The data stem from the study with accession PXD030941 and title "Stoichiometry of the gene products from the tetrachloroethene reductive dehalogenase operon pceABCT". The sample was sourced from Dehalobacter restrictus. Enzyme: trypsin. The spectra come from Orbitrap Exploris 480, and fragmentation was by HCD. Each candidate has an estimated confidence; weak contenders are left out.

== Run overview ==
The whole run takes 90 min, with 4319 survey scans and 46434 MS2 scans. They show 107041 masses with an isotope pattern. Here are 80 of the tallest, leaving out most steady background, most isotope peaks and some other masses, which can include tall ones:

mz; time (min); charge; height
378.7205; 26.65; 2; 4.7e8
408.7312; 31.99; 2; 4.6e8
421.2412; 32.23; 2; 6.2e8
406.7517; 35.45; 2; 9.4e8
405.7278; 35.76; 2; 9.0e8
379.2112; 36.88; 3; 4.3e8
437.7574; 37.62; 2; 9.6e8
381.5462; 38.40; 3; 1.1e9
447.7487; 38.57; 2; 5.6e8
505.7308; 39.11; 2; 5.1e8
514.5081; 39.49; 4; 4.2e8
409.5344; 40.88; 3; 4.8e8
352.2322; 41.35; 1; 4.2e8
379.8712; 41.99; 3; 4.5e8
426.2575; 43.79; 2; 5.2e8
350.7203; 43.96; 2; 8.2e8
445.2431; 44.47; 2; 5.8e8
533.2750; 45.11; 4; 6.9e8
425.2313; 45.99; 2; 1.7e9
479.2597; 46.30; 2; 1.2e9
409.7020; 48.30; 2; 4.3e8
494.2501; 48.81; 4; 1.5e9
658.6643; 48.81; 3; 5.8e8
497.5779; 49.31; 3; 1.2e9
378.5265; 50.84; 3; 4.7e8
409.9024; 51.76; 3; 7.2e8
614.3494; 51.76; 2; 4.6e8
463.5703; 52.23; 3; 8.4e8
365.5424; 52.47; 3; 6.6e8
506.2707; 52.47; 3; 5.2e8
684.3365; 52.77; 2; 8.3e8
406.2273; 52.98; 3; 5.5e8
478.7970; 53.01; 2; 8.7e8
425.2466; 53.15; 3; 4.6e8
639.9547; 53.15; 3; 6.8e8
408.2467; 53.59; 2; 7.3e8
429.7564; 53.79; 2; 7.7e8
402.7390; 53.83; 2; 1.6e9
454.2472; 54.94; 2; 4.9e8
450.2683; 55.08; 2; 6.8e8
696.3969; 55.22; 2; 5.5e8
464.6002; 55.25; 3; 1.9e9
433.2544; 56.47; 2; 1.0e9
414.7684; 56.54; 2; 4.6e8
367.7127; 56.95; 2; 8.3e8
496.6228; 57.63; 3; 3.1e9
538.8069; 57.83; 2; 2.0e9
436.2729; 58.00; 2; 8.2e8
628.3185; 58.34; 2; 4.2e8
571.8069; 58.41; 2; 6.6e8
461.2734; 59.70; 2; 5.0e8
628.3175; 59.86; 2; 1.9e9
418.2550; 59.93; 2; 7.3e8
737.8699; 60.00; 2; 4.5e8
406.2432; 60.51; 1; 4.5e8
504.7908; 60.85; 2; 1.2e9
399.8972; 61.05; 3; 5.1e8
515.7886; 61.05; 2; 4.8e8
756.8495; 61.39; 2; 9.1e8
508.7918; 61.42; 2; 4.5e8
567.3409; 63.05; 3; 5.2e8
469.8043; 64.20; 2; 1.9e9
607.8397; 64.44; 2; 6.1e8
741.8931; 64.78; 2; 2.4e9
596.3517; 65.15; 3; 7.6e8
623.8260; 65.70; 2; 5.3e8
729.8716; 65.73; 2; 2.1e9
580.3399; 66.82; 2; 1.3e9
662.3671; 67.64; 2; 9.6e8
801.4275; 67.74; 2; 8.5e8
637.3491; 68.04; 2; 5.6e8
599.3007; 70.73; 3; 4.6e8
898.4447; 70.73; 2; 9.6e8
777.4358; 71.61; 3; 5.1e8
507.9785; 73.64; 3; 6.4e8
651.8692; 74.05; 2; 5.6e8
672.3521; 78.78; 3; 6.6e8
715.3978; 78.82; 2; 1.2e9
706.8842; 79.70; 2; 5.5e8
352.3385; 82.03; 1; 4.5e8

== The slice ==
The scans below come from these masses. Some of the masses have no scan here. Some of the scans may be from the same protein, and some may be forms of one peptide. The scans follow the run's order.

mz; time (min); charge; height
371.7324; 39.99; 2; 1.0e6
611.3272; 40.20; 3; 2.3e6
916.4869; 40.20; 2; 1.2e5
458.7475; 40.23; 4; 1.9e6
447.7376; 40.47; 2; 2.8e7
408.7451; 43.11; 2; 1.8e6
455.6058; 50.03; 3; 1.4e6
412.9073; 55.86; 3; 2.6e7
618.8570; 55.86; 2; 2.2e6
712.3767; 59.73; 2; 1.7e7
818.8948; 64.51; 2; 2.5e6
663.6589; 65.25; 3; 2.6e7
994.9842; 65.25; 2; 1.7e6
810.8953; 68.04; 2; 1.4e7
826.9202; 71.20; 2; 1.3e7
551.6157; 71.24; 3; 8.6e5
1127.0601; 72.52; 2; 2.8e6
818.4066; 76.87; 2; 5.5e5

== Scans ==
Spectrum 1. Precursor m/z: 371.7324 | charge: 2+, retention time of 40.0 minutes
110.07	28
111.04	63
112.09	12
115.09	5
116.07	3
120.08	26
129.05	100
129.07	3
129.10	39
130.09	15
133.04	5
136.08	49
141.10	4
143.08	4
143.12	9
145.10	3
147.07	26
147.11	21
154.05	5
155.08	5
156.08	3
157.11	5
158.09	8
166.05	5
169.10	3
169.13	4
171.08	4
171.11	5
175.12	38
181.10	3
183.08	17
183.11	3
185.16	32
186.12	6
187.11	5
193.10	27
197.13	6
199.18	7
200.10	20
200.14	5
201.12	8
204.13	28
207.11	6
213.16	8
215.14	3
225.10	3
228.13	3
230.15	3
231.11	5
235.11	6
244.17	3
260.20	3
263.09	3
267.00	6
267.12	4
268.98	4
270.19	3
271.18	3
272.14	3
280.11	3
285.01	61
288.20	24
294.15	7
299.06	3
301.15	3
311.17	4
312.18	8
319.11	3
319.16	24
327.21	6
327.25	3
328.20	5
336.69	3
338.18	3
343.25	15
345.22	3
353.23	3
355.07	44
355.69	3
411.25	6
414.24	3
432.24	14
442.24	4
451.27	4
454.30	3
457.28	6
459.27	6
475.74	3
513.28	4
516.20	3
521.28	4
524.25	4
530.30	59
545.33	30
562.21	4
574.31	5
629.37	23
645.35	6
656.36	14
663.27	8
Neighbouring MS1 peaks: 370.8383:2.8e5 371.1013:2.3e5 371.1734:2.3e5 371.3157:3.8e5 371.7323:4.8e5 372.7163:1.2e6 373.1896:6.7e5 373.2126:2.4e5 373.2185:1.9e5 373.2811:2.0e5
Fragment annotation: y1 = 175.12, y2 = 288.20, y3 = 345.22, y4 = 459.27, y5 = 530.30, y6 = 629.37, b2 = 213.16, y1-H2O = 157.11, y1-NH3 = 158.09, y2-H2O = 270.19, y2-NH3 = 271.18, y3-H2O = 327.21, y3-NH3 = 328.20, y4-NH3 = 442.24, y5-NH3 = 513.28, a2 = 185.16, Imm-R-NH3 = 112.09
Proposed peptide: IVANGLR (0.95)
Source protein: Phenylacetate-coenzyme A ligase (GQ588_11140, A0A857DII4)

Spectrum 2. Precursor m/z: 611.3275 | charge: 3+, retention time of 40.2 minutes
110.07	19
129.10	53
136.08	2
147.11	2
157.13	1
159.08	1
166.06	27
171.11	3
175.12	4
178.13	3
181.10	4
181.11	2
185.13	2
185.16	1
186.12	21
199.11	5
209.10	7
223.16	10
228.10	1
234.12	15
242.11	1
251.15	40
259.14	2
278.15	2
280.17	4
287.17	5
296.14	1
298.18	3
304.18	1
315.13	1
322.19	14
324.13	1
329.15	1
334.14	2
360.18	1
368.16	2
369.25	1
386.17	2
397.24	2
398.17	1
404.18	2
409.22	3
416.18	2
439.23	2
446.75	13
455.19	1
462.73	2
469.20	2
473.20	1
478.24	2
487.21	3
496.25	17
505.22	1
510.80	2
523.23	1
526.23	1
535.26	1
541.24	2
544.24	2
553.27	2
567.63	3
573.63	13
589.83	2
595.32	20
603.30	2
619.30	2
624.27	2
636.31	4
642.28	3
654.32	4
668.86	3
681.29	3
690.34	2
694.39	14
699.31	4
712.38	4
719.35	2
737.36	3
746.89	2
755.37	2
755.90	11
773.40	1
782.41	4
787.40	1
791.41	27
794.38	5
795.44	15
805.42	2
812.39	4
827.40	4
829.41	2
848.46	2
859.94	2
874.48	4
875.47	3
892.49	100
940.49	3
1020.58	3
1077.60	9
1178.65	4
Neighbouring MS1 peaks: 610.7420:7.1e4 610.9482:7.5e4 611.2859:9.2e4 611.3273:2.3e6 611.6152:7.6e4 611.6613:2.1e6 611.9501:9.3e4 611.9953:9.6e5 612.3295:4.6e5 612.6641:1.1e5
Fragment annotation: y1 = 175.12, y3 = 439.23, y5 = 595.32, y6 = 694.39, y7 = 795.44, y8 = 892.49, y8^2+ = 446.75, y9 = 1020.58, y9^2+ = 510.80, y10 = 1077.60, y11 = 1178.65, y11^2+ = 589.83, y14^2+ = 712.38, y15^2+ = 755.90, y16^2+ = 791.41, y17^2+ = 859.94, y17^3+ = 573.63, b2 = 251.15, b3 = 322.19, b4 = 409.22, b5 = 496.25, b6 = 553.27, b7 = 654.32, b8 = 755.37, b9 = 812.39, b10 = 940.49, b14^2+ = 668.86, y2-NH3 = 259.14, y8-H2O = 874.48, y8-NH3 = 875.47, y15-H2O^2+ = 746.89, y16-H2O^2+ = 782.41, b3-H2O = 304.18, b5-H2O = 478.24, b6-H2O = 535.26, b7-H2O = 636.31, b8-H2O = 737.36, b9-H2O = 794.38, a2 = 223.16, AS internal = 159.08, PT-CO internal = 171.11, PT-H2O internal = 181.10, HA-CO internal = 181.11, GK internal = 186.12, PT internal = 199.11, HA internal = 209.10, PTV-H2O internal = 280.17, TGK internal = 287.17, HAS internal = 296.14, PTV internal = 298.18, PTVV internal = 397.24, Imm-H = 110.07, Imm-Y = 136.08
Proposed peptide: IHASSGTTGKPTVVGYTR (0.99)
Source protein: Phenylacetate-coenzyme A ligase (GQ588_11140, A0A857DII4)

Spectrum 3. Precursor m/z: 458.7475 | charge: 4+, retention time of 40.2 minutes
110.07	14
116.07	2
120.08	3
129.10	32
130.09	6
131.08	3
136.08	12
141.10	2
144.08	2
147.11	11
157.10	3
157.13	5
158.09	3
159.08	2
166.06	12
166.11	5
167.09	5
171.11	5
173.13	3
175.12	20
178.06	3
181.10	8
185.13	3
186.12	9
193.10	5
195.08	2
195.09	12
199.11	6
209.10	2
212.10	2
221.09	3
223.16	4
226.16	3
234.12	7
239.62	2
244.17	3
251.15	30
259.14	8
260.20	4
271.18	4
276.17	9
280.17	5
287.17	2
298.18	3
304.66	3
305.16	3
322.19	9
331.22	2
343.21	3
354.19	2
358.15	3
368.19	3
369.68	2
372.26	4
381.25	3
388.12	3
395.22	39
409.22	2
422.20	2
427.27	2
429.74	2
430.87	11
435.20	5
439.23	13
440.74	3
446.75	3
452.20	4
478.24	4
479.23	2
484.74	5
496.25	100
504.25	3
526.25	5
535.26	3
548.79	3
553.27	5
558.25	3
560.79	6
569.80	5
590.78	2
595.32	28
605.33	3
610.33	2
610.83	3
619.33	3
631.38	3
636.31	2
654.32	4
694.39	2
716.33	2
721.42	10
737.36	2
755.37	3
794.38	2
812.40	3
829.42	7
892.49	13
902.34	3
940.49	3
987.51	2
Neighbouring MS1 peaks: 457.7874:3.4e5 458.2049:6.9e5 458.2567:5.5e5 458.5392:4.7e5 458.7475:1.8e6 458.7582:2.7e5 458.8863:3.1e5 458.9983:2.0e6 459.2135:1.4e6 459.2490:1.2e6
The same neutral mass as scan 2, in a different charge state and at about the same time. Shared peaks include that scan's b8, b10, y1, y3, y5, y6, y8 and y8^2+.
Fragment annotation: y1 = 175.12, y2 = 276.17, y3 = 439.23, y5 = 595.32, y6 = 694.39, y8 = 892.49, y8^2+ = 446.75, b2 = 251.15, b3 = 322.19, b4 = 409.22, b5 = 496.25, b6 = 553.27, b7 = 654.32, b8 = 755.37, b10 = 940.49, b12^2+ = 569.80, b13^2+ = 619.33, y1-NH3 = 158.09, y2-NH3 = 259.14, y3-NH3 = 422.20, y4-NH3 = 479.23, b5-H2O = 478.24, b5-H2O^2+ = 239.62, b6-H2O = 535.26, b7-H2O = 636.31, b8-H2O = 737.36, b9-H2O = 794.38, b12-H2O^2+ = 560.79, b13-H2O^2+ = 610.33, a2 = 223.16, VG-CO internal = 129.10, AS-CO internal = 131.08, VG internal = 157.10, AS internal = 159.08, PT-CO internal = 171.11, PT-H2O internal = 181.10, GK internal = 186.12, GY-CO internal = 193.10, PT internal = 199.11, HA internal = 209.10, GY internal = 221.09, KP internal = 226.16, TGK internal = 287.17, Imm-H = 110.07, Imm-Y = 136.08, b13-H2O^2+ iso1 = 610.83
Proposed peptide: IHASSGTTGKPTVVGYTR (0.99)
Source protein: Phenylacetate-coenzyme A ligase (GQ588_11140, A0A857DII4)

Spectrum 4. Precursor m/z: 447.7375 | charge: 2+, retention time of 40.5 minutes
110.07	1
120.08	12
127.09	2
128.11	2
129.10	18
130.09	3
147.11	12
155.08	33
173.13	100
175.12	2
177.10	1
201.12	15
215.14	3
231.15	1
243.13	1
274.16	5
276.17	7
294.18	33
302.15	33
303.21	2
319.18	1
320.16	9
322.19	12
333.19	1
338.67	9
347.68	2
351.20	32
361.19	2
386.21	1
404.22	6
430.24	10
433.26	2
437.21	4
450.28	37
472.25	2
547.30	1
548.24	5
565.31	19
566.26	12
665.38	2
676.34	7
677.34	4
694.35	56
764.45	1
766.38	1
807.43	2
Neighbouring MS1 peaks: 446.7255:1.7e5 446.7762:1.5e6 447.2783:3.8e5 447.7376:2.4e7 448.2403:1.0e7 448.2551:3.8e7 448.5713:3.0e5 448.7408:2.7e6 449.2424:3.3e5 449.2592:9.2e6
Fragment annotation: y1 = 147.11, y2 = 303.21, y3 = 450.28, y4 = 565.31, y5 = 694.35, y5^2+ = 347.68, y6 = 807.43, y6^2+ = 404.22, b2 = 201.12, y1-H2O = 129.10, y1-NH3 = 130.09, y3-NH3 = 433.26, y4-H2O = 547.30, y4-H2O^2+ = 274.16, y5-H2O = 676.34, y5-H2O^2+ = 338.67, a2 = 173.13, LE-CO internal = 215.14, LE internal = 243.13, EDFR internal = 548.24, Imm-F = 120.08
Proposed peptide: SLEDFRK (0.99)
Source protein: Phenylacetate-coenzyme A ligase (GQ588_11140, A0A857DII4)

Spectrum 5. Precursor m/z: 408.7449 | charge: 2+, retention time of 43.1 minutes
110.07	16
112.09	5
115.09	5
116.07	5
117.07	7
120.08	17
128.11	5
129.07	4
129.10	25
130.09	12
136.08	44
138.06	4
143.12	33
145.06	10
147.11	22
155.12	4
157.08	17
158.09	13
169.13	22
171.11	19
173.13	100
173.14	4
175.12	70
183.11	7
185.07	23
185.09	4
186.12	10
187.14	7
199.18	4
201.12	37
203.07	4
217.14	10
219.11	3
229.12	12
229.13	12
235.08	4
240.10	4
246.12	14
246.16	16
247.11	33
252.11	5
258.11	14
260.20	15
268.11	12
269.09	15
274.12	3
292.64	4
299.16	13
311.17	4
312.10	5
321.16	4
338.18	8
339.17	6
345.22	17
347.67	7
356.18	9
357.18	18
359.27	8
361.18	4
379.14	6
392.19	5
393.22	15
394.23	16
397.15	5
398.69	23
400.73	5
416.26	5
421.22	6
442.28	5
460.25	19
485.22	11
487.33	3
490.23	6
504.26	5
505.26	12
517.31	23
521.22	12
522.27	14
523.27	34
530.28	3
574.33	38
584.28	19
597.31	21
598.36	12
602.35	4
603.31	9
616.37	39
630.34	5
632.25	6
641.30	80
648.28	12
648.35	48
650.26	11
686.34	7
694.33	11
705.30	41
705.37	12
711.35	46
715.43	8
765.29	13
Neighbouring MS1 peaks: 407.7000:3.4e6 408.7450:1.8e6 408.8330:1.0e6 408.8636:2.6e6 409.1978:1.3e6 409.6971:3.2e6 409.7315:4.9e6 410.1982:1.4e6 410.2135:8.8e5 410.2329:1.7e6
Fragment annotation: y1 = 147.11, y2 = 260.20, y3 = 359.27, y4 = 487.33, y5 = 616.37, y6 = 715.43, b2 = 201.12, y1-H2O = 129.10, y1-NH3 = 130.09, b2-H2O = 183.11, a2 = 173.13
Proposed peptide: TVEQVLK (0.95)
Source protein: Phenylacetate-coenzyme A ligase (GQ588_11140, A0A857DII4)

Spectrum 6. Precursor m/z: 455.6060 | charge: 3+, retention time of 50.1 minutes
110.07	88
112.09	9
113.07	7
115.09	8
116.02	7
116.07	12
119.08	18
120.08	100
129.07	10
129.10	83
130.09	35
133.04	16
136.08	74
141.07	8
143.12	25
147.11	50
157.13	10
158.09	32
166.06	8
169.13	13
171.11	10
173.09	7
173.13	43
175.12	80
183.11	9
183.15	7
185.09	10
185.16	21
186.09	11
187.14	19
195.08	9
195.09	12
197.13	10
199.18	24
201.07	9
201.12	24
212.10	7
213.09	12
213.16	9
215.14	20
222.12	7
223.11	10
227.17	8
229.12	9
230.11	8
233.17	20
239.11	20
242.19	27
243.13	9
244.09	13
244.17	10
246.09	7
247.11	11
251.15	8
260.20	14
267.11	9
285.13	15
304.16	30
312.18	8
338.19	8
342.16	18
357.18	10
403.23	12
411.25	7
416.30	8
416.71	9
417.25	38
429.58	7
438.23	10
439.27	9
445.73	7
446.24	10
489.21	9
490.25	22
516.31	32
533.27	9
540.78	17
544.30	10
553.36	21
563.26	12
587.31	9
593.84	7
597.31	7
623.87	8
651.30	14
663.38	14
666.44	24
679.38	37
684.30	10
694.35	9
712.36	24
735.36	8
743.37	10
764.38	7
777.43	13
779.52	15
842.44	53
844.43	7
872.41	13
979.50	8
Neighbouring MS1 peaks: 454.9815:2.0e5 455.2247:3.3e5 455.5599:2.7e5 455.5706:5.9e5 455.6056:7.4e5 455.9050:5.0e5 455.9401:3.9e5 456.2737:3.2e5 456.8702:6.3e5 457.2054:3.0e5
Fragment annotation: y1 = 147.11, y3 = 416.30, y4 = 553.36, y5 = 666.44, y6 = 779.52, b2 = 230.11, y1-H2O = 129.10, y1-NH3 = 130.09, y10-NH3^2+ = 623.87, b2-H2O = 212.10, b2-NH3 = 213.09, Imm-H = 110.07, Imm-R-NH3 = 112.09
Proposed peptide: TQNELLLHLRK (0.95)
Source protein: Phenylacetate-coenzyme A ligase (GQ588_11140, A0A857DII4)
Another precursor seems to contribute: NAVTHYYVLER [z=3] - y1 = 175.12, b2 = 186.09, y2 = 304.16, y3 = 417.25, y4 = 516.31, y5 = 679.38, y6 = 842.44, y7 = 979.50

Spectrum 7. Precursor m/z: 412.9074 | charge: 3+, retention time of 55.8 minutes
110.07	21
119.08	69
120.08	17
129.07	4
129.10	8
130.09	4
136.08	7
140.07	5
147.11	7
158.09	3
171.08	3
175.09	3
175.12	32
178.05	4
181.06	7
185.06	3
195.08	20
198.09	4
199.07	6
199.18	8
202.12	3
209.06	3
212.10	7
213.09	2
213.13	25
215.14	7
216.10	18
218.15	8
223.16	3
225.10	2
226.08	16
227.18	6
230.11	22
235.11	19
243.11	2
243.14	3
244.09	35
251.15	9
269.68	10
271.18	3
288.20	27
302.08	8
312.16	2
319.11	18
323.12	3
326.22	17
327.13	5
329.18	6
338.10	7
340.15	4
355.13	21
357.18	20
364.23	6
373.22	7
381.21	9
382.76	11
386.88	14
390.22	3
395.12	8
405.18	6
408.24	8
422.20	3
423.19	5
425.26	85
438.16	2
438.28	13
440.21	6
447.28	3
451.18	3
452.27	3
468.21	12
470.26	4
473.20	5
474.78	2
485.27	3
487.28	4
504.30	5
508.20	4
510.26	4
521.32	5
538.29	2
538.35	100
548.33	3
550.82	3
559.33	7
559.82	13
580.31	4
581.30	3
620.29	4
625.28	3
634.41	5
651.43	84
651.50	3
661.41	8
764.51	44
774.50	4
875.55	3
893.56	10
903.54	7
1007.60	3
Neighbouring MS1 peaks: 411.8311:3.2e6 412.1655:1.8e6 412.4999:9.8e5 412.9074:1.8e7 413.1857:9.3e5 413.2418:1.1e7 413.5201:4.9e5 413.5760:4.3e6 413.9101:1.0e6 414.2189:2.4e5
Compared with scan 6, this peptide measures about 128.10 Da lighter. The peaks in common include that scan's b2. Moved by the same mass: scan 6's y3 to 288.20 (y2 here), y4 to 425.26 (y3 here), y5 to 538.35 (y4 here), y6 to 651.43 (y5 here).
Fragment annotation: y1 = 175.12, y2 = 288.20, y3 = 425.26, y3^2+ = 213.13, y4 = 538.35, y4^2+ = 269.68, y5 = 651.43, y5^2+ = 326.22, y6 = 764.51, y6^2+ = 382.76, y7 = 893.56, y7^2+ = 447.28, y8 = 1007.60, y8^2+ = 504.30, b2 = 230.11, b4 = 473.20, y1-NH3 = 158.09, y2-NH3 = 271.18, y3-NH3 = 408.24, y4-NH3 = 521.32, y5-NH3 = 634.41, y7-H2O = 875.55, y7-H2O^2+ = 438.28, y9-H2O^2+ = 559.33, y9-NH3^2+ = 559.82, b2-H2O = 212.10, b2-NH3 = 213.09, b3-NH3 = 327.13, a2 = 202.12, LL-CO internal = 199.18, EL-CO internal = 215.14, NE-CO internal = 216.10, LH-CO internal = 223.16, NE-H2O internal = 226.08, LL internal = 227.18, QN internal = 243.11, EL internal = 243.14, NE internal = 244.09, LH internal = 251.15, NEL internal = 357.18, LLH internal = 364.23, NELL internal = 470.26, Imm-H = 110.07
Proposed peptide: TQNELLLHLR (0.99)
Source protein: Phenylacetate-coenzyme A ligase (GQ588_11140, A0A857DII4)

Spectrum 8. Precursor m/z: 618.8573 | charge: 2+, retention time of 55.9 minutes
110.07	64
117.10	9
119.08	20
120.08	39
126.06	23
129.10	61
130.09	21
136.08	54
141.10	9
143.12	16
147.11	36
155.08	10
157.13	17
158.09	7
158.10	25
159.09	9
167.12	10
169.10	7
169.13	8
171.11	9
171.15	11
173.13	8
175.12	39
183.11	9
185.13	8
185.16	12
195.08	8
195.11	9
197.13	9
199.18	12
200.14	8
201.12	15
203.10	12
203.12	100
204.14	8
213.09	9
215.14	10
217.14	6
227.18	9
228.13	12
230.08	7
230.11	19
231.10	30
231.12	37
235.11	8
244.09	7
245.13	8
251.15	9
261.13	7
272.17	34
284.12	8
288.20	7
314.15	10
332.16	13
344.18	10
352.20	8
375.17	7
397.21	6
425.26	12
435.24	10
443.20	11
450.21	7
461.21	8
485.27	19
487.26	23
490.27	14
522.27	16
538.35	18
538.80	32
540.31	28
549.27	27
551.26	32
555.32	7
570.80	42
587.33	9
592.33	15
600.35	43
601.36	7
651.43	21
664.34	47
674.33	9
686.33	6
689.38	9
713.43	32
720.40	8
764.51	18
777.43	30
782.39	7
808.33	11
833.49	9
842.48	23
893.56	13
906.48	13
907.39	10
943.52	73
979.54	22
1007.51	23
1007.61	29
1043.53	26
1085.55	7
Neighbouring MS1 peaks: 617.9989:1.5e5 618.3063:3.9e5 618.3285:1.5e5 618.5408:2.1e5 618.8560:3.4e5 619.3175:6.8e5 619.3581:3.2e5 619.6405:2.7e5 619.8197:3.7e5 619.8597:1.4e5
The same neutral mass as scan 7, at another charge and at about the same time. Shared peaks include scan 7's y1, y2, y3, y4, y5, y6, y7 and y8.
Fragment annotation: y1 = 175.12, y2 = 288.20, y3 = 425.26, y4 = 538.35, y5 = 651.43, y6 = 764.51, y7 = 893.56, y8 = 1007.61, b2 = 230.11, y1-NH3 = 158.09, b2-NH3 = 213.09, Imm-H = 110.07
Proposed peptide: TQNELLLHLR (0.90)
Source protein: Phenylacetate-coenzyme A ligase (GQ588_11140, A0A857DII4)

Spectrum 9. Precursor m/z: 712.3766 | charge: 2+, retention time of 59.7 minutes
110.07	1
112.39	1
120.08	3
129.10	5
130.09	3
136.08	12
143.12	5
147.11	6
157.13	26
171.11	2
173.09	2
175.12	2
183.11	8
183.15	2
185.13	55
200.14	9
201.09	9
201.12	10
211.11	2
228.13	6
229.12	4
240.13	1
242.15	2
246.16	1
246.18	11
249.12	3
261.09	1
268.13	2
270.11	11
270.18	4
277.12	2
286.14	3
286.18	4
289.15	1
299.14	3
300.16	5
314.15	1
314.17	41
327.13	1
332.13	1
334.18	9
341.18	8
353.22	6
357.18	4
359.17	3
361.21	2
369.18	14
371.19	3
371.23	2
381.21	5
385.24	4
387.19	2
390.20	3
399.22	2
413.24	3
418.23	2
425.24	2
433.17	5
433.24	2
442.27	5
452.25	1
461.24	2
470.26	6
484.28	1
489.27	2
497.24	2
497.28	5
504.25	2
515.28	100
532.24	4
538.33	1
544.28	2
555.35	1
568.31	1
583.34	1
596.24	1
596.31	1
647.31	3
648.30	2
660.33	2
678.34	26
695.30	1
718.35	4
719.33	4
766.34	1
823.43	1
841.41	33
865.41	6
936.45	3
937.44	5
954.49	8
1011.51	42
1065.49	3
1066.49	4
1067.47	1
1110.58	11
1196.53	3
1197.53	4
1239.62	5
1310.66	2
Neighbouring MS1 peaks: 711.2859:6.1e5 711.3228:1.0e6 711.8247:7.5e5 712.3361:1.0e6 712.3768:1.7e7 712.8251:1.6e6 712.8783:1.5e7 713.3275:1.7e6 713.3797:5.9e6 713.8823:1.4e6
Fragment annotation: y1 = 147.11, y2 = 246.18, y3 = 361.21, y4 = 418.23, y5 = 515.28, y6 = 678.34, y7 = 841.41, y8 = 954.49, y9 = 1011.51, y10 = 1110.58, y11 = 1239.62, y12 = 1310.66, b2 = 185.13, b3 = 314.17, b4 = 413.24, b5 = 470.26, b6 = 583.34, y1-H2O = 129.10, y1-NH3 = 130.09, y6-H2O = 660.33, b5-H2O = 452.25, a2 = 157.13, a3 = 286.18, a4 = 385.24, a5 = 442.27, a6 = 555.35, GI-CO internal = 143.12, GI internal = 171.11, AE-CO internal = 173.09, AE internal = 201.09, EV-CO internal = 201.12, EV-H2O internal = 211.11, EV internal = 229.12, EVG-H2O internal = 268.13, PGD internal = 270.11, VGI internal = 270.18, EVG internal = 286.14, YY-CO internal = 299.14, AEV internal = 300.16, YY internal = 327.13, GIY internal = 334.18, AEVG internal = 357.18, PGDV internal = 369.18, EVGI internal = 399.22, YPGD internal = 433.17, VGIY internal = 433.24, GIYY internal = 497.24, Imm-Y = 136.08
Proposed peptide: LAEVGIYYPGDVK (0.99)
Source protein: Phenylacetate-coenzyme A ligase (GQ588_11140, A0A857DII4)
Another precursor seems to contribute: NLMEAFAGESQAR [z=2] - y1 = 175.12, b2 = 228.13, y2 = 246.16, b3 = 359.17, y4 = 461.24, y6 = 647.31, y7 = 718.35, y8 = 865.41, y9 = 936.45, y10 = 1065.49, y11 = 1196.53

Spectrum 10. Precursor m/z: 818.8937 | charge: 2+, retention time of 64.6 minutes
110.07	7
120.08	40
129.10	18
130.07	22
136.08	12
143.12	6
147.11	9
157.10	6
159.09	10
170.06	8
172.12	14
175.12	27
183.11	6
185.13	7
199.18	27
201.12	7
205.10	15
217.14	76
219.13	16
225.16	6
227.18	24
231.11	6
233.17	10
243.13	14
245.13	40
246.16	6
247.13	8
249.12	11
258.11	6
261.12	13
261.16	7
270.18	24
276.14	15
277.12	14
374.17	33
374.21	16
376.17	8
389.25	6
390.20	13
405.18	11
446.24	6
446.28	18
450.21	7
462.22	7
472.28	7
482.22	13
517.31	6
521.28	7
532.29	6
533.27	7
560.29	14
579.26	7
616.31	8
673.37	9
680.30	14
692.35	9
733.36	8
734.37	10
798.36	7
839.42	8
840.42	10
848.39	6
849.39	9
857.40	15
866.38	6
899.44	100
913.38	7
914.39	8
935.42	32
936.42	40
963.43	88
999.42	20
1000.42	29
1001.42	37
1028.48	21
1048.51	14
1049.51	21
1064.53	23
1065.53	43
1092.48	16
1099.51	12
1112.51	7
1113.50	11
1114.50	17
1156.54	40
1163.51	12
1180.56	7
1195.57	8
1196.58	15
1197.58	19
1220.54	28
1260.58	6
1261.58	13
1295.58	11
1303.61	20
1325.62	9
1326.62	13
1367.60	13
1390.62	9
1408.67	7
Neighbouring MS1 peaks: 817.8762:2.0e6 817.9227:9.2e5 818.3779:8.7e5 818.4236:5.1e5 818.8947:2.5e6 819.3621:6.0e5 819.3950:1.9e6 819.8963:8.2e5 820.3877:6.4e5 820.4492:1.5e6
Fragment annotation: y1 = 175.12, y3 = 450.21, y4 = 579.26, y5 = 680.30, y6 = 866.38, y7 = 963.43, y7^2+ = 482.22, y8 = 1092.48, y9 = 1163.51, y10 = 1220.54, y11 = 1367.60, b2 = 157.10, b3 = 270.18, y5-CH4SO = 616.31, y7-CH4SO = 899.44, y8-CH4SO = 1028.48, y9-CH4SO = 1099.51, y10-CH4SO = 1156.54, y11-CH4SO = 1303.61, a2 = 129.10, GAE internal = 258.11, FGA internal = 276.14, FGAE internal = 405.18, Imm-F = 120.08, Imm-W = 159.09
Proposed peptide: VGIFGAEPWTEQM[+15.9949]R (0.99)
Source protein: Phenylacetate-coenzyme A ligase (GQ588_11140, A0A857DII4)

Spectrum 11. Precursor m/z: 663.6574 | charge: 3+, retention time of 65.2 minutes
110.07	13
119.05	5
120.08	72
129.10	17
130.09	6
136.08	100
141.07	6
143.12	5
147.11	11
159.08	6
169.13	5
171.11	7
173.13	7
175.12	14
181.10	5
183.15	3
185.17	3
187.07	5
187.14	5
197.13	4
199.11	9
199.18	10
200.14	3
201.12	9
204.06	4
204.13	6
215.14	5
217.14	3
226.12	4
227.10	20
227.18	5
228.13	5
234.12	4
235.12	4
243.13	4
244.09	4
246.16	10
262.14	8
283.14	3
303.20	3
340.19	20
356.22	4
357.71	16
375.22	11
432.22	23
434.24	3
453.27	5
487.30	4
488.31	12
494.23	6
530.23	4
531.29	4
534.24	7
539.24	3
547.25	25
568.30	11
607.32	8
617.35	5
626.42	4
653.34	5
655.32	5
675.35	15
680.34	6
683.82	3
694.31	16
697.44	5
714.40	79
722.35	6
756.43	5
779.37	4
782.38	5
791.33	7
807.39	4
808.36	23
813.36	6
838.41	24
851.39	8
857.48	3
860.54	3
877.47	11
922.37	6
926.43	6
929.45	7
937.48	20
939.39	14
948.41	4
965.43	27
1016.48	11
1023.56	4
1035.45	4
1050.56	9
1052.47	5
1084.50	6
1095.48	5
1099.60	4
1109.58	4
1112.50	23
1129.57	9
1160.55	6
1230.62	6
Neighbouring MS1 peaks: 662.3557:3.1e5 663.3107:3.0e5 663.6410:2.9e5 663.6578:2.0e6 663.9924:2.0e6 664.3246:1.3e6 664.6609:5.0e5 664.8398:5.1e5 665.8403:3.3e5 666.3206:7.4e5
Fragment annotation: y1 = 147.11, y2 = 262.14, y3 = 375.22, y4 = 488.31, y5 = 617.35, y6 = 714.40, y6^2+ = 357.71, y7 = 877.47, b2 = 187.07, b3 = 244.09, b5 = 494.23, b6 = 607.32, b7 = 722.35, b8 = 851.39, b9 = 965.43, b10 = 1112.50, y1-H2O = 129.10, y1-NH3 = 130.09, b9-NH3 = 948.41, b10-NH3 = 1095.48, a2 = 159.08, a10 = 1084.50, GL-CO internal = 143.12, GL internal = 171.11, PE-CO internal = 199.11, IL-CO internal = 199.18, EI-CO internal = 215.14, PE internal = 227.10, IL internal = 227.18, EI internal = 243.13, PEI internal = 340.19, EIL internal = 356.22, PEIL internal = 453.27, PEILD internal = 568.30, Imm-H = 110.07, Imm-F = 120.08, Imm-Y = 136.08
Proposed peptide: GEGLHIDENFYPEILDK (0.99)
Source protein: Phenylacetate-coenzyme A ligase (GQ588_11140, A0A857DII4)

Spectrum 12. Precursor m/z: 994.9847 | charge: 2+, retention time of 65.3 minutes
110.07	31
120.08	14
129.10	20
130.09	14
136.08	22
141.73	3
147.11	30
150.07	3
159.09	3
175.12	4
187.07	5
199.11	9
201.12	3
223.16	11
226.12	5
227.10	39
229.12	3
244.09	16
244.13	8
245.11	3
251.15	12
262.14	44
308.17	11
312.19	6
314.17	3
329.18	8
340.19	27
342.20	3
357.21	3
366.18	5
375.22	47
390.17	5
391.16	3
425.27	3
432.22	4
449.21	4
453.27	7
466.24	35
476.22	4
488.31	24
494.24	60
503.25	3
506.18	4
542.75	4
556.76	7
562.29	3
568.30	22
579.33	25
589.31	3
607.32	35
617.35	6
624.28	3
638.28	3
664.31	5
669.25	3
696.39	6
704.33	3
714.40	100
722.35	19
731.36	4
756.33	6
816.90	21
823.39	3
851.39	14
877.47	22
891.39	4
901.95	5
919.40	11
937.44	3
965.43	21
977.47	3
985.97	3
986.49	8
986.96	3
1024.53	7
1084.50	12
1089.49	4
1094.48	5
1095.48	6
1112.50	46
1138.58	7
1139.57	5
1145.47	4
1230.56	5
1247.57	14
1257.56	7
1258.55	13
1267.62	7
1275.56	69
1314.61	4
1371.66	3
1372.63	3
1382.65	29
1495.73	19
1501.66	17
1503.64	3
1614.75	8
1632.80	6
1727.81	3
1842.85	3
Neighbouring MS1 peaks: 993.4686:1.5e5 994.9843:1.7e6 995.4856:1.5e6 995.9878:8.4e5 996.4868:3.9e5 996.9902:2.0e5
Same neutral mass as scan 11, at another charge and at about the same time. Shared peaks include that scan's b10, y1, y2, y3, y4, y5, y6 and y7.
Fragment annotation: y1 = 147.11, y2 = 262.14, y3 = 375.22, y4 = 488.31, y5 = 617.35, y6 = 714.40, y7 = 877.47, y8 = 1024.53, y9 = 1138.58, y10 = 1267.62, y11 = 1382.65, y12 = 1495.73, y13 = 1632.80, y13^2+ = 816.90, y15^2+ = 901.95, b2 = 187.07, b3 = 244.09, b5 = 494.24, b6 = 607.32, b7 = 722.35, b8 = 851.39, b9 = 965.43, b10 = 1112.50, b10^2+ = 556.76, b11 = 1275.56, b11^2+ = 638.28, b12 = 1372.63, b13 = 1501.66, b14 = 1614.75, b16 = 1842.85, y1-H2O = 129.10, y1-NH3 = 130.09, y2-H2O = 244.13, y2-NH3 = 245.11, y3-H2O = 357.21, y6-H2O = 696.39, b6-H2O = 589.31, b7-H2O = 704.33, b10-H2O = 1094.48, b10-NH3 = 1095.48, b11-H2O = 1257.56, b11-NH3 = 1258.55, a5 = 466.24, a6 = 579.33, a8 = 823.39, a9 = 937.44, a10 = 1084.50, a11 = 1247.57, precursor-H2O^2+ = 985.97, PE-CO internal = 199.11, ID-CO internal = 201.12, LH-CO internal = 223.16, PE internal = 227.10, ID internal = 229.12, LH internal = 251.15, GLH internal = 308.17, PEI internal = 340.19, ILD internal = 342.20, HID internal = 366.18, YPE internal = 390.17, ENF internal = 391.16, PEIL internal = 453.27, YPEI internal = 503.25, DENF internal = 506.18, PEILD internal = 568.30, Imm-H = 110.07, Imm-F = 120.08, Imm-Y = 136.08
Proposed peptide: GEGLHIDENFYPEILDK (0.99)
Source protein: Phenylacetate-coenzyme A ligase (GQ588_11140, A0A857DII4)

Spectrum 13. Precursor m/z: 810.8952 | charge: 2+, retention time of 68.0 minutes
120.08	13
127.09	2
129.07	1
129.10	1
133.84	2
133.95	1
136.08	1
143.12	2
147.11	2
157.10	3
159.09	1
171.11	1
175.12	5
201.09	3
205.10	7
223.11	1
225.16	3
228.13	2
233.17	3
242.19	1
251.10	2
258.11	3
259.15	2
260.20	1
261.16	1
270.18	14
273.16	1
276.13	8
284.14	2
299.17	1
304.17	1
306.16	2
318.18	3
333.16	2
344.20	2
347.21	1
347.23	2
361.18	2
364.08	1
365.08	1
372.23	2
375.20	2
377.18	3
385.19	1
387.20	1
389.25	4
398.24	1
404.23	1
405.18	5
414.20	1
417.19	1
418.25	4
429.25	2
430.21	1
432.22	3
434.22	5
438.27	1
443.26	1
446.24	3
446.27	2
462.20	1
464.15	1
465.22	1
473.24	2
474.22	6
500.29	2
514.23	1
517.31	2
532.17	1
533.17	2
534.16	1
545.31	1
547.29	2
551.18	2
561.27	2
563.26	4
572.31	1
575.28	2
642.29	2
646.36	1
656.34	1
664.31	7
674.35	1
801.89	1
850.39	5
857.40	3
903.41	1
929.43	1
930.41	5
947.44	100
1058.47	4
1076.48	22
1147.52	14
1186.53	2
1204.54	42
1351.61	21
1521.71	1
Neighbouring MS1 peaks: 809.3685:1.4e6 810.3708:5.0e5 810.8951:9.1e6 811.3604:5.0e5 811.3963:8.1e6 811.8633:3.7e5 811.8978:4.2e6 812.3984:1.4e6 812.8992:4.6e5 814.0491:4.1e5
Against scan 10, the neutral mass is about 16.00 Da lighter. Recurring here: that scan's b2, b3 and y1. Shifted by that mass: scan 10's y3 to 434.22, y4 to 563.26, y5 to 664.31, y6 to 850.39, y7 to 947.44.
Fragment annotation: y1 = 175.12, y2 = 306.16, y3 = 434.22, y4 = 563.26, y5 = 664.31, y6 = 850.39, y7 = 947.44, y7^2+ = 474.22, y8 = 1076.48, y9 = 1147.52, y10 = 1204.54, y11 = 1351.61, y13 = 1521.71, b2 = 157.10, b3 = 270.18, b6 = 545.31, b7 = 674.35, y3-NH3 = 417.19, y7-H2O = 929.43, y7-NH3 = 930.41, y7-H2O^2+ = 465.22, y8-H2O = 1058.47, y10-H2O = 1186.53, b7-H2O = 656.34, a2 = 129.10, a3 = 242.19, a6 = 517.31, a7 = 646.36, precursor-H2O^2+ = 801.89, GA internal = 129.07, GI-CO internal = 143.12, GI internal = 171.11, AE internal = 201.09, FG internal = 205.10, IF-CO internal = 233.17, EQ internal = 258.11, IF internal = 261.16, FGA internal = 276.13, PW internal = 284.14, GIF internal = 318.18, GIFG internal = 375.20, PWT internal = 385.19, FGAE internal = 405.18, EPWT internal = 514.23, PWTEQ internal = 642.29, Imm-F = 120.08, Imm-W = 159.09
Proposed peptide: VGIFGAEPWTEQMR (0.99)
Source protein: Phenylacetate-coenzyme A ligase (GQ588_11140, A0A857DII4)

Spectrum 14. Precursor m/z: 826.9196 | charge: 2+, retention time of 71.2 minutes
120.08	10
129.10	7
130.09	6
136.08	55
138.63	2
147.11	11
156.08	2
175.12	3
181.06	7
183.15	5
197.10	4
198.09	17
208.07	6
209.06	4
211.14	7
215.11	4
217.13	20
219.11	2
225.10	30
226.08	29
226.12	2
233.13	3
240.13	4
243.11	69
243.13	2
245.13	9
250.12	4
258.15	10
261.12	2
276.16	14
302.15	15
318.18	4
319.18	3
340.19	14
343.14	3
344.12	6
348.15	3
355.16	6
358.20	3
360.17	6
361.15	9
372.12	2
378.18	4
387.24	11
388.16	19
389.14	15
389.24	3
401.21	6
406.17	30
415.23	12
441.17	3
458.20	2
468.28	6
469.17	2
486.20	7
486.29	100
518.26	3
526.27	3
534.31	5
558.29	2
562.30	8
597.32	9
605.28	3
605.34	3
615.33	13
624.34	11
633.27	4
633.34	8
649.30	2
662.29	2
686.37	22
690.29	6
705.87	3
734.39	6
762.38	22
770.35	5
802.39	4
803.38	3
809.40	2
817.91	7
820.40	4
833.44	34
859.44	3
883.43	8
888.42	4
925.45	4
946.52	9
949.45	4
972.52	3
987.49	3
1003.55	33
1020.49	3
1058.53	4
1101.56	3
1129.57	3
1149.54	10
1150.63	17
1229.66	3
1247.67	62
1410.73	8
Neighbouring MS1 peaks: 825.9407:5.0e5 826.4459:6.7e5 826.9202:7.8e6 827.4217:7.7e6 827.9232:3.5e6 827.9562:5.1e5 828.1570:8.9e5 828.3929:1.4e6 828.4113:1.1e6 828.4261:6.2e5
Fragment annotation: y1 = 147.11, y2 = 276.16, y3 = 389.24, y4 = 486.29, y5 = 615.33, y6 = 686.37, y7 = 833.44, y8 = 946.52, y9 = 1003.55, y11 = 1247.67, y11^2+ = 624.34, y12 = 1410.73, y12^2+ = 705.87, b2 = 243.11, b3 = 406.17, b7 = 820.40, y1-H2O = 129.10, y1-NH3 = 130.09, y2-H2O = 258.15, y4-H2O = 468.28, y5-H2O = 597.32, y11-H2O = 1229.66, b2-H2O = 225.10, b2-NH3 = 226.08, b3-H2O = 388.16, b3-NH3 = 389.14, b4-NH3 = 486.20, b5-NH3 = 633.27, b6-NH3 = 690.29, b7-H2O = 802.39, b7-NH3 = 803.38, b8-H2O = 949.45, b9-H2O = 1020.49, b10-H2O = 1149.54, a2 = 215.11, a3 = 378.18, precursor-H2O^2+ = 817.91, PL-CO internal = 183.15, PL internal = 211.14, PF-CO internal = 217.13, FA internal = 219.11, YP-CO internal = 233.13, LE internal = 243.13, PF internal = 245.13, YP internal = 261.12, PFG internal = 302.15, FGL internal = 318.18, EPL internal = 340.19, FAE internal = 348.15, PFGL internal = 415.23, PFGLF internal = 562.30, PFGLFA internal = 633.34, Imm-F = 120.08, Imm-Y = 136.08
Proposed peptide: QNYPFGLFAEPLEK (0.99)
Source protein: Phenylacetate-coenzyme A ligase (GQ588_11140, A0A857DII4)

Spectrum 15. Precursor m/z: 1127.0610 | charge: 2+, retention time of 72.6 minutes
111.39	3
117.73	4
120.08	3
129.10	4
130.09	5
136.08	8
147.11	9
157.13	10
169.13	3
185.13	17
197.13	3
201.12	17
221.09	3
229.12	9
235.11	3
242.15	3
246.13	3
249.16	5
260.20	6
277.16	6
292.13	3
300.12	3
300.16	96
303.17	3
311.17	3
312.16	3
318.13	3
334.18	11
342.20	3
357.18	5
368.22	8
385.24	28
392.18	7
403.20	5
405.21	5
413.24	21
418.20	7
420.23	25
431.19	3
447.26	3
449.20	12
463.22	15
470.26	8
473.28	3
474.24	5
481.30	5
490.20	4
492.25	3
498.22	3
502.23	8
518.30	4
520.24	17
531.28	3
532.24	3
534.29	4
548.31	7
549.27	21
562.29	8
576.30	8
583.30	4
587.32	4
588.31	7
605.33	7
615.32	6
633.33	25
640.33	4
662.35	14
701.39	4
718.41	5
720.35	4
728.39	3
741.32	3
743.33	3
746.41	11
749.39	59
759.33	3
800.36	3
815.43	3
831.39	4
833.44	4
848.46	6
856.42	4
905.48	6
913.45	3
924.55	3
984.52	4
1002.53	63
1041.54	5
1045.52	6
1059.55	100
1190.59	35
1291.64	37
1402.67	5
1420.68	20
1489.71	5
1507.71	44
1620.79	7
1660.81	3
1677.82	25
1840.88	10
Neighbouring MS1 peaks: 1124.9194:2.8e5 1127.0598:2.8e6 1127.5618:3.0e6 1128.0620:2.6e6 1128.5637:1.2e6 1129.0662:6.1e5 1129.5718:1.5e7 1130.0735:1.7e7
Fragment annotation: y1 = 147.11, y2 = 260.20, y3 = 420.23, y4 = 549.27, y5 = 662.35, y6 = 749.39, y7 = 848.46, y8 = 905.48, y9 = 1002.53, y10 = 1059.55, y11 = 1190.59, y12 = 1291.64, y13 = 1420.68, y14 = 1507.71, y15 = 1620.79, y16 = 1677.82, y17 = 1840.88, b2 = 185.13, b3 = 300.16, b4 = 413.24, b5 = 576.30, b6 = 633.33, b7 = 746.41, b8 = 833.44, y1-H2O = 129.10, y1-NH3 = 130.09, y3-NH3 = 403.20, y4-NH3 = 532.24, y9-H2O = 984.52, y10-H2O = 1041.54, y13-H2O = 1402.67, y14-H2O = 1489.71, b6-H2O = 615.32, b7-H2O = 728.39, b8-H2O = 815.43, b10-H2O = 1045.52, a2 = 157.13, a4 = 385.24, a5 = 548.31, a6 = 605.33, a7 = 718.41, LS internal = 201.12, YG internal = 221.09, LD internal = 229.12, IY-CO internal = 249.16, IY internal = 277.16, SET-H2O internal = 300.12, GPGV internal = 311.17, SET internal = 318.13, IYG internal = 334.18, LDI internal = 342.20, DIY internal = 392.18, IYGL internal = 447.26, DIYG internal = 449.20, SLEC[+57.0215] internal = 490.20, Imm-Y = 136.08
Proposed peptide: ALDIYGLSETMGPGVSLEC[+57.0215]LK (0.99)
Source protein: Phenylacetate-coenzyme A ligase (GQ588_11140, A0A857DII4)

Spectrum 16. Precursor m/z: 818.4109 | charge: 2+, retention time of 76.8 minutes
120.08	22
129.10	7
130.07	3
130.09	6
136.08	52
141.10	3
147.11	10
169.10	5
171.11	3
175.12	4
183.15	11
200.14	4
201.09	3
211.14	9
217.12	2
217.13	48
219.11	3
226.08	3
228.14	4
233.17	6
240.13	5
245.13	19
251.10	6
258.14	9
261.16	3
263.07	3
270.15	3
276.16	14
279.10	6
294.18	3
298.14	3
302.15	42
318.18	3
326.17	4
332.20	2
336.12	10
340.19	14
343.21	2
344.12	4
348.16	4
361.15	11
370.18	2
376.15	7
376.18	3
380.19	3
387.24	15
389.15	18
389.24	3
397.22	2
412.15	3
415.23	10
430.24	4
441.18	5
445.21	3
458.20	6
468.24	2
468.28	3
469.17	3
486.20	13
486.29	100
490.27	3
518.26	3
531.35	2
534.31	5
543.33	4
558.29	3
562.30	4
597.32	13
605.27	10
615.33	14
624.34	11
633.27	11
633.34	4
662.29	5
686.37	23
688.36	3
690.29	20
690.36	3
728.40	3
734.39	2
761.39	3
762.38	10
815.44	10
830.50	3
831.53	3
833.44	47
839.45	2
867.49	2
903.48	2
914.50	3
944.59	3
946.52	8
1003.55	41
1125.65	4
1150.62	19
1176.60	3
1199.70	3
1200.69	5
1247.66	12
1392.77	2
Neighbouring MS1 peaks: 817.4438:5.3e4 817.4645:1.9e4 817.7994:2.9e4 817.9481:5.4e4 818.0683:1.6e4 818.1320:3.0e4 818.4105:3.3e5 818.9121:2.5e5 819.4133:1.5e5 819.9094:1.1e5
Compared with scan 14, the neutral mass is about 17.02 Da lighter. Recurring here: scan 14's y4, y5, y6, y7, y8, y9, y11 and y11^2+. Shifted by that mass: scan 14's b3 to 389.15.
Fragment annotation: y1 = 147.11, y2 = 276.16, y3 = 389.24, y4 = 486.29, y5 = 615.33, y6 = 686.37, y7 = 833.44, y8 = 946.52, y9 = 1003.55, y10 = 1150.62, y11 = 1247.66, y11^2+ = 624.34, b2 = 226.08, b3 = 389.15, b4 = 486.20, b5 = 633.27, b6 = 690.29, y1-H2O = 129.10, y1-NH3 = 130.09, y2-H2O = 258.14, y4-H2O = 468.28, y5-H2O = 597.32, y7-H2O = 815.44, b4-NH3 = 469.17, a3 = 361.15, a4 = 458.20, a5 = 605.27, a6 = 662.29, GL internal = 171.11, PL-CO internal = 183.15, AE internal = 201.09, PL internal = 211.14, PF-CO internal = 217.13, FA internal = 219.11, LF-CO internal = 233.17, PF internal = 245.13, LF internal = 261.16, AEP internal = 298.14, PFG internal = 302.15, FGL internal = 318.18, LFA internal = 332.20, EPL internal = 340.19, FAE internal = 348.16, PFGL internal = 415.23, FAEP internal = 445.21, PFGLF internal = 562.30, PFGLFA internal = 633.34, Imm-F = 120.08, Imm-Y = 136.08
Proposed peptide: [-17.0265]-QNYPFGLFAEPLEK (0.99)
Source protein: Phenylacetate-coenzyme A ligase (GQ588_11140, A0A857DII4)
Another precursor seems to contribute: DYGVGAQILADLGITK [z=2] - b2 = 279.10, b3 = 336.12, y5 = 531.35, y8 = 830.50, y12 = 1199.70

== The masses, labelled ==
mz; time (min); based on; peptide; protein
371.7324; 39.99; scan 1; IVANGLR; Phenylacetate-coenzyme A ligase (A0A857DII4)
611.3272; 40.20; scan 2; IHASSGTTGKPTVVGYTR; Phenylacetate-coenzyme A ligase (A0A857DII4)
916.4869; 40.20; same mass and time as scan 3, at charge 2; IHASSGTTGKPTVVGYTR; Phenylacetate-coenzyme A ligase (A0A857DII4)
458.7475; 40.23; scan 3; IHASSGTTGKPTVVGYTR; Phenylacetate-coenzyme A ligase (A0A857DII4)
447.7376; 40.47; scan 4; SLEDFRK; Phenylacetate-coenzyme A ligase (A0A857DII4)
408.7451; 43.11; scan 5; TVEQVLK; Phenylacetate-coenzyme A ligase (A0A857DII4)
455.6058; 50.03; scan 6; TQNELLLHLRK; Phenylacetate-coenzyme A ligase (A0A857DII4)
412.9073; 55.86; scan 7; TQNELLLHLR; Phenylacetate-coenzyme A ligase (A0A857DII4)
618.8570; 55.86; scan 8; TQNELLLHLR; Phenylacetate-coenzyme A ligase (A0A857DII4)
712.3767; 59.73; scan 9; LAEVGIYYPGDVK; Phenylacetate-coenzyme A ligase (A0A857DII4)
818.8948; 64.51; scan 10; VGIFGAEPWTEQM[+15.9949]R; Phenylacetate-coenzyme A ligase (A0A857DII4)
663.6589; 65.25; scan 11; GEGLHIDENFYPEILDK; Phenylacetate-coenzyme A ligase (A0A857DII4)
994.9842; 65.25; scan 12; GEGLHIDENFYPEILDK; Phenylacetate-coenzyme A ligase (A0A857DII4)
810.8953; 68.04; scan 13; VGIFGAEPWTEQMR; Phenylacetate-coenzyme A ligase (A0A857DII4)
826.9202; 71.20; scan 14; QNYPFGLFAEPLEK; Phenylacetate-coenzyme A ligase (A0A857DII4)
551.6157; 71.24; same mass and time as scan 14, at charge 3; QNYPFGLFAEPLEK; Phenylacetate-coenzyme A ligase (A0A857DII4)
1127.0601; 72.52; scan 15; ALDIYGLSETMGPGVSLEC[+57.0215]LK; Phenylacetate-coenzyme A ligase (A0A857DII4)
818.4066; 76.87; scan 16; [-17.0265]-QNYPFGLFAEPLEK; Phenylacetate-coenzyme A ligase (A0A857DII4)

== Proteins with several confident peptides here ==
- Scans 1, 2, 3, 4, 5, 6, 7, 8, 9, 10, 11, 12, 13, 14, 15 and 16: 11 peptides of Phenylacetate-coenzyme A ligase (GQ588_11140, A0A857DII4). These scans cover residues 2-19, 27-46, 57-70, 74-91, 100-106, 193-206 and 217-254 of its 421 residues.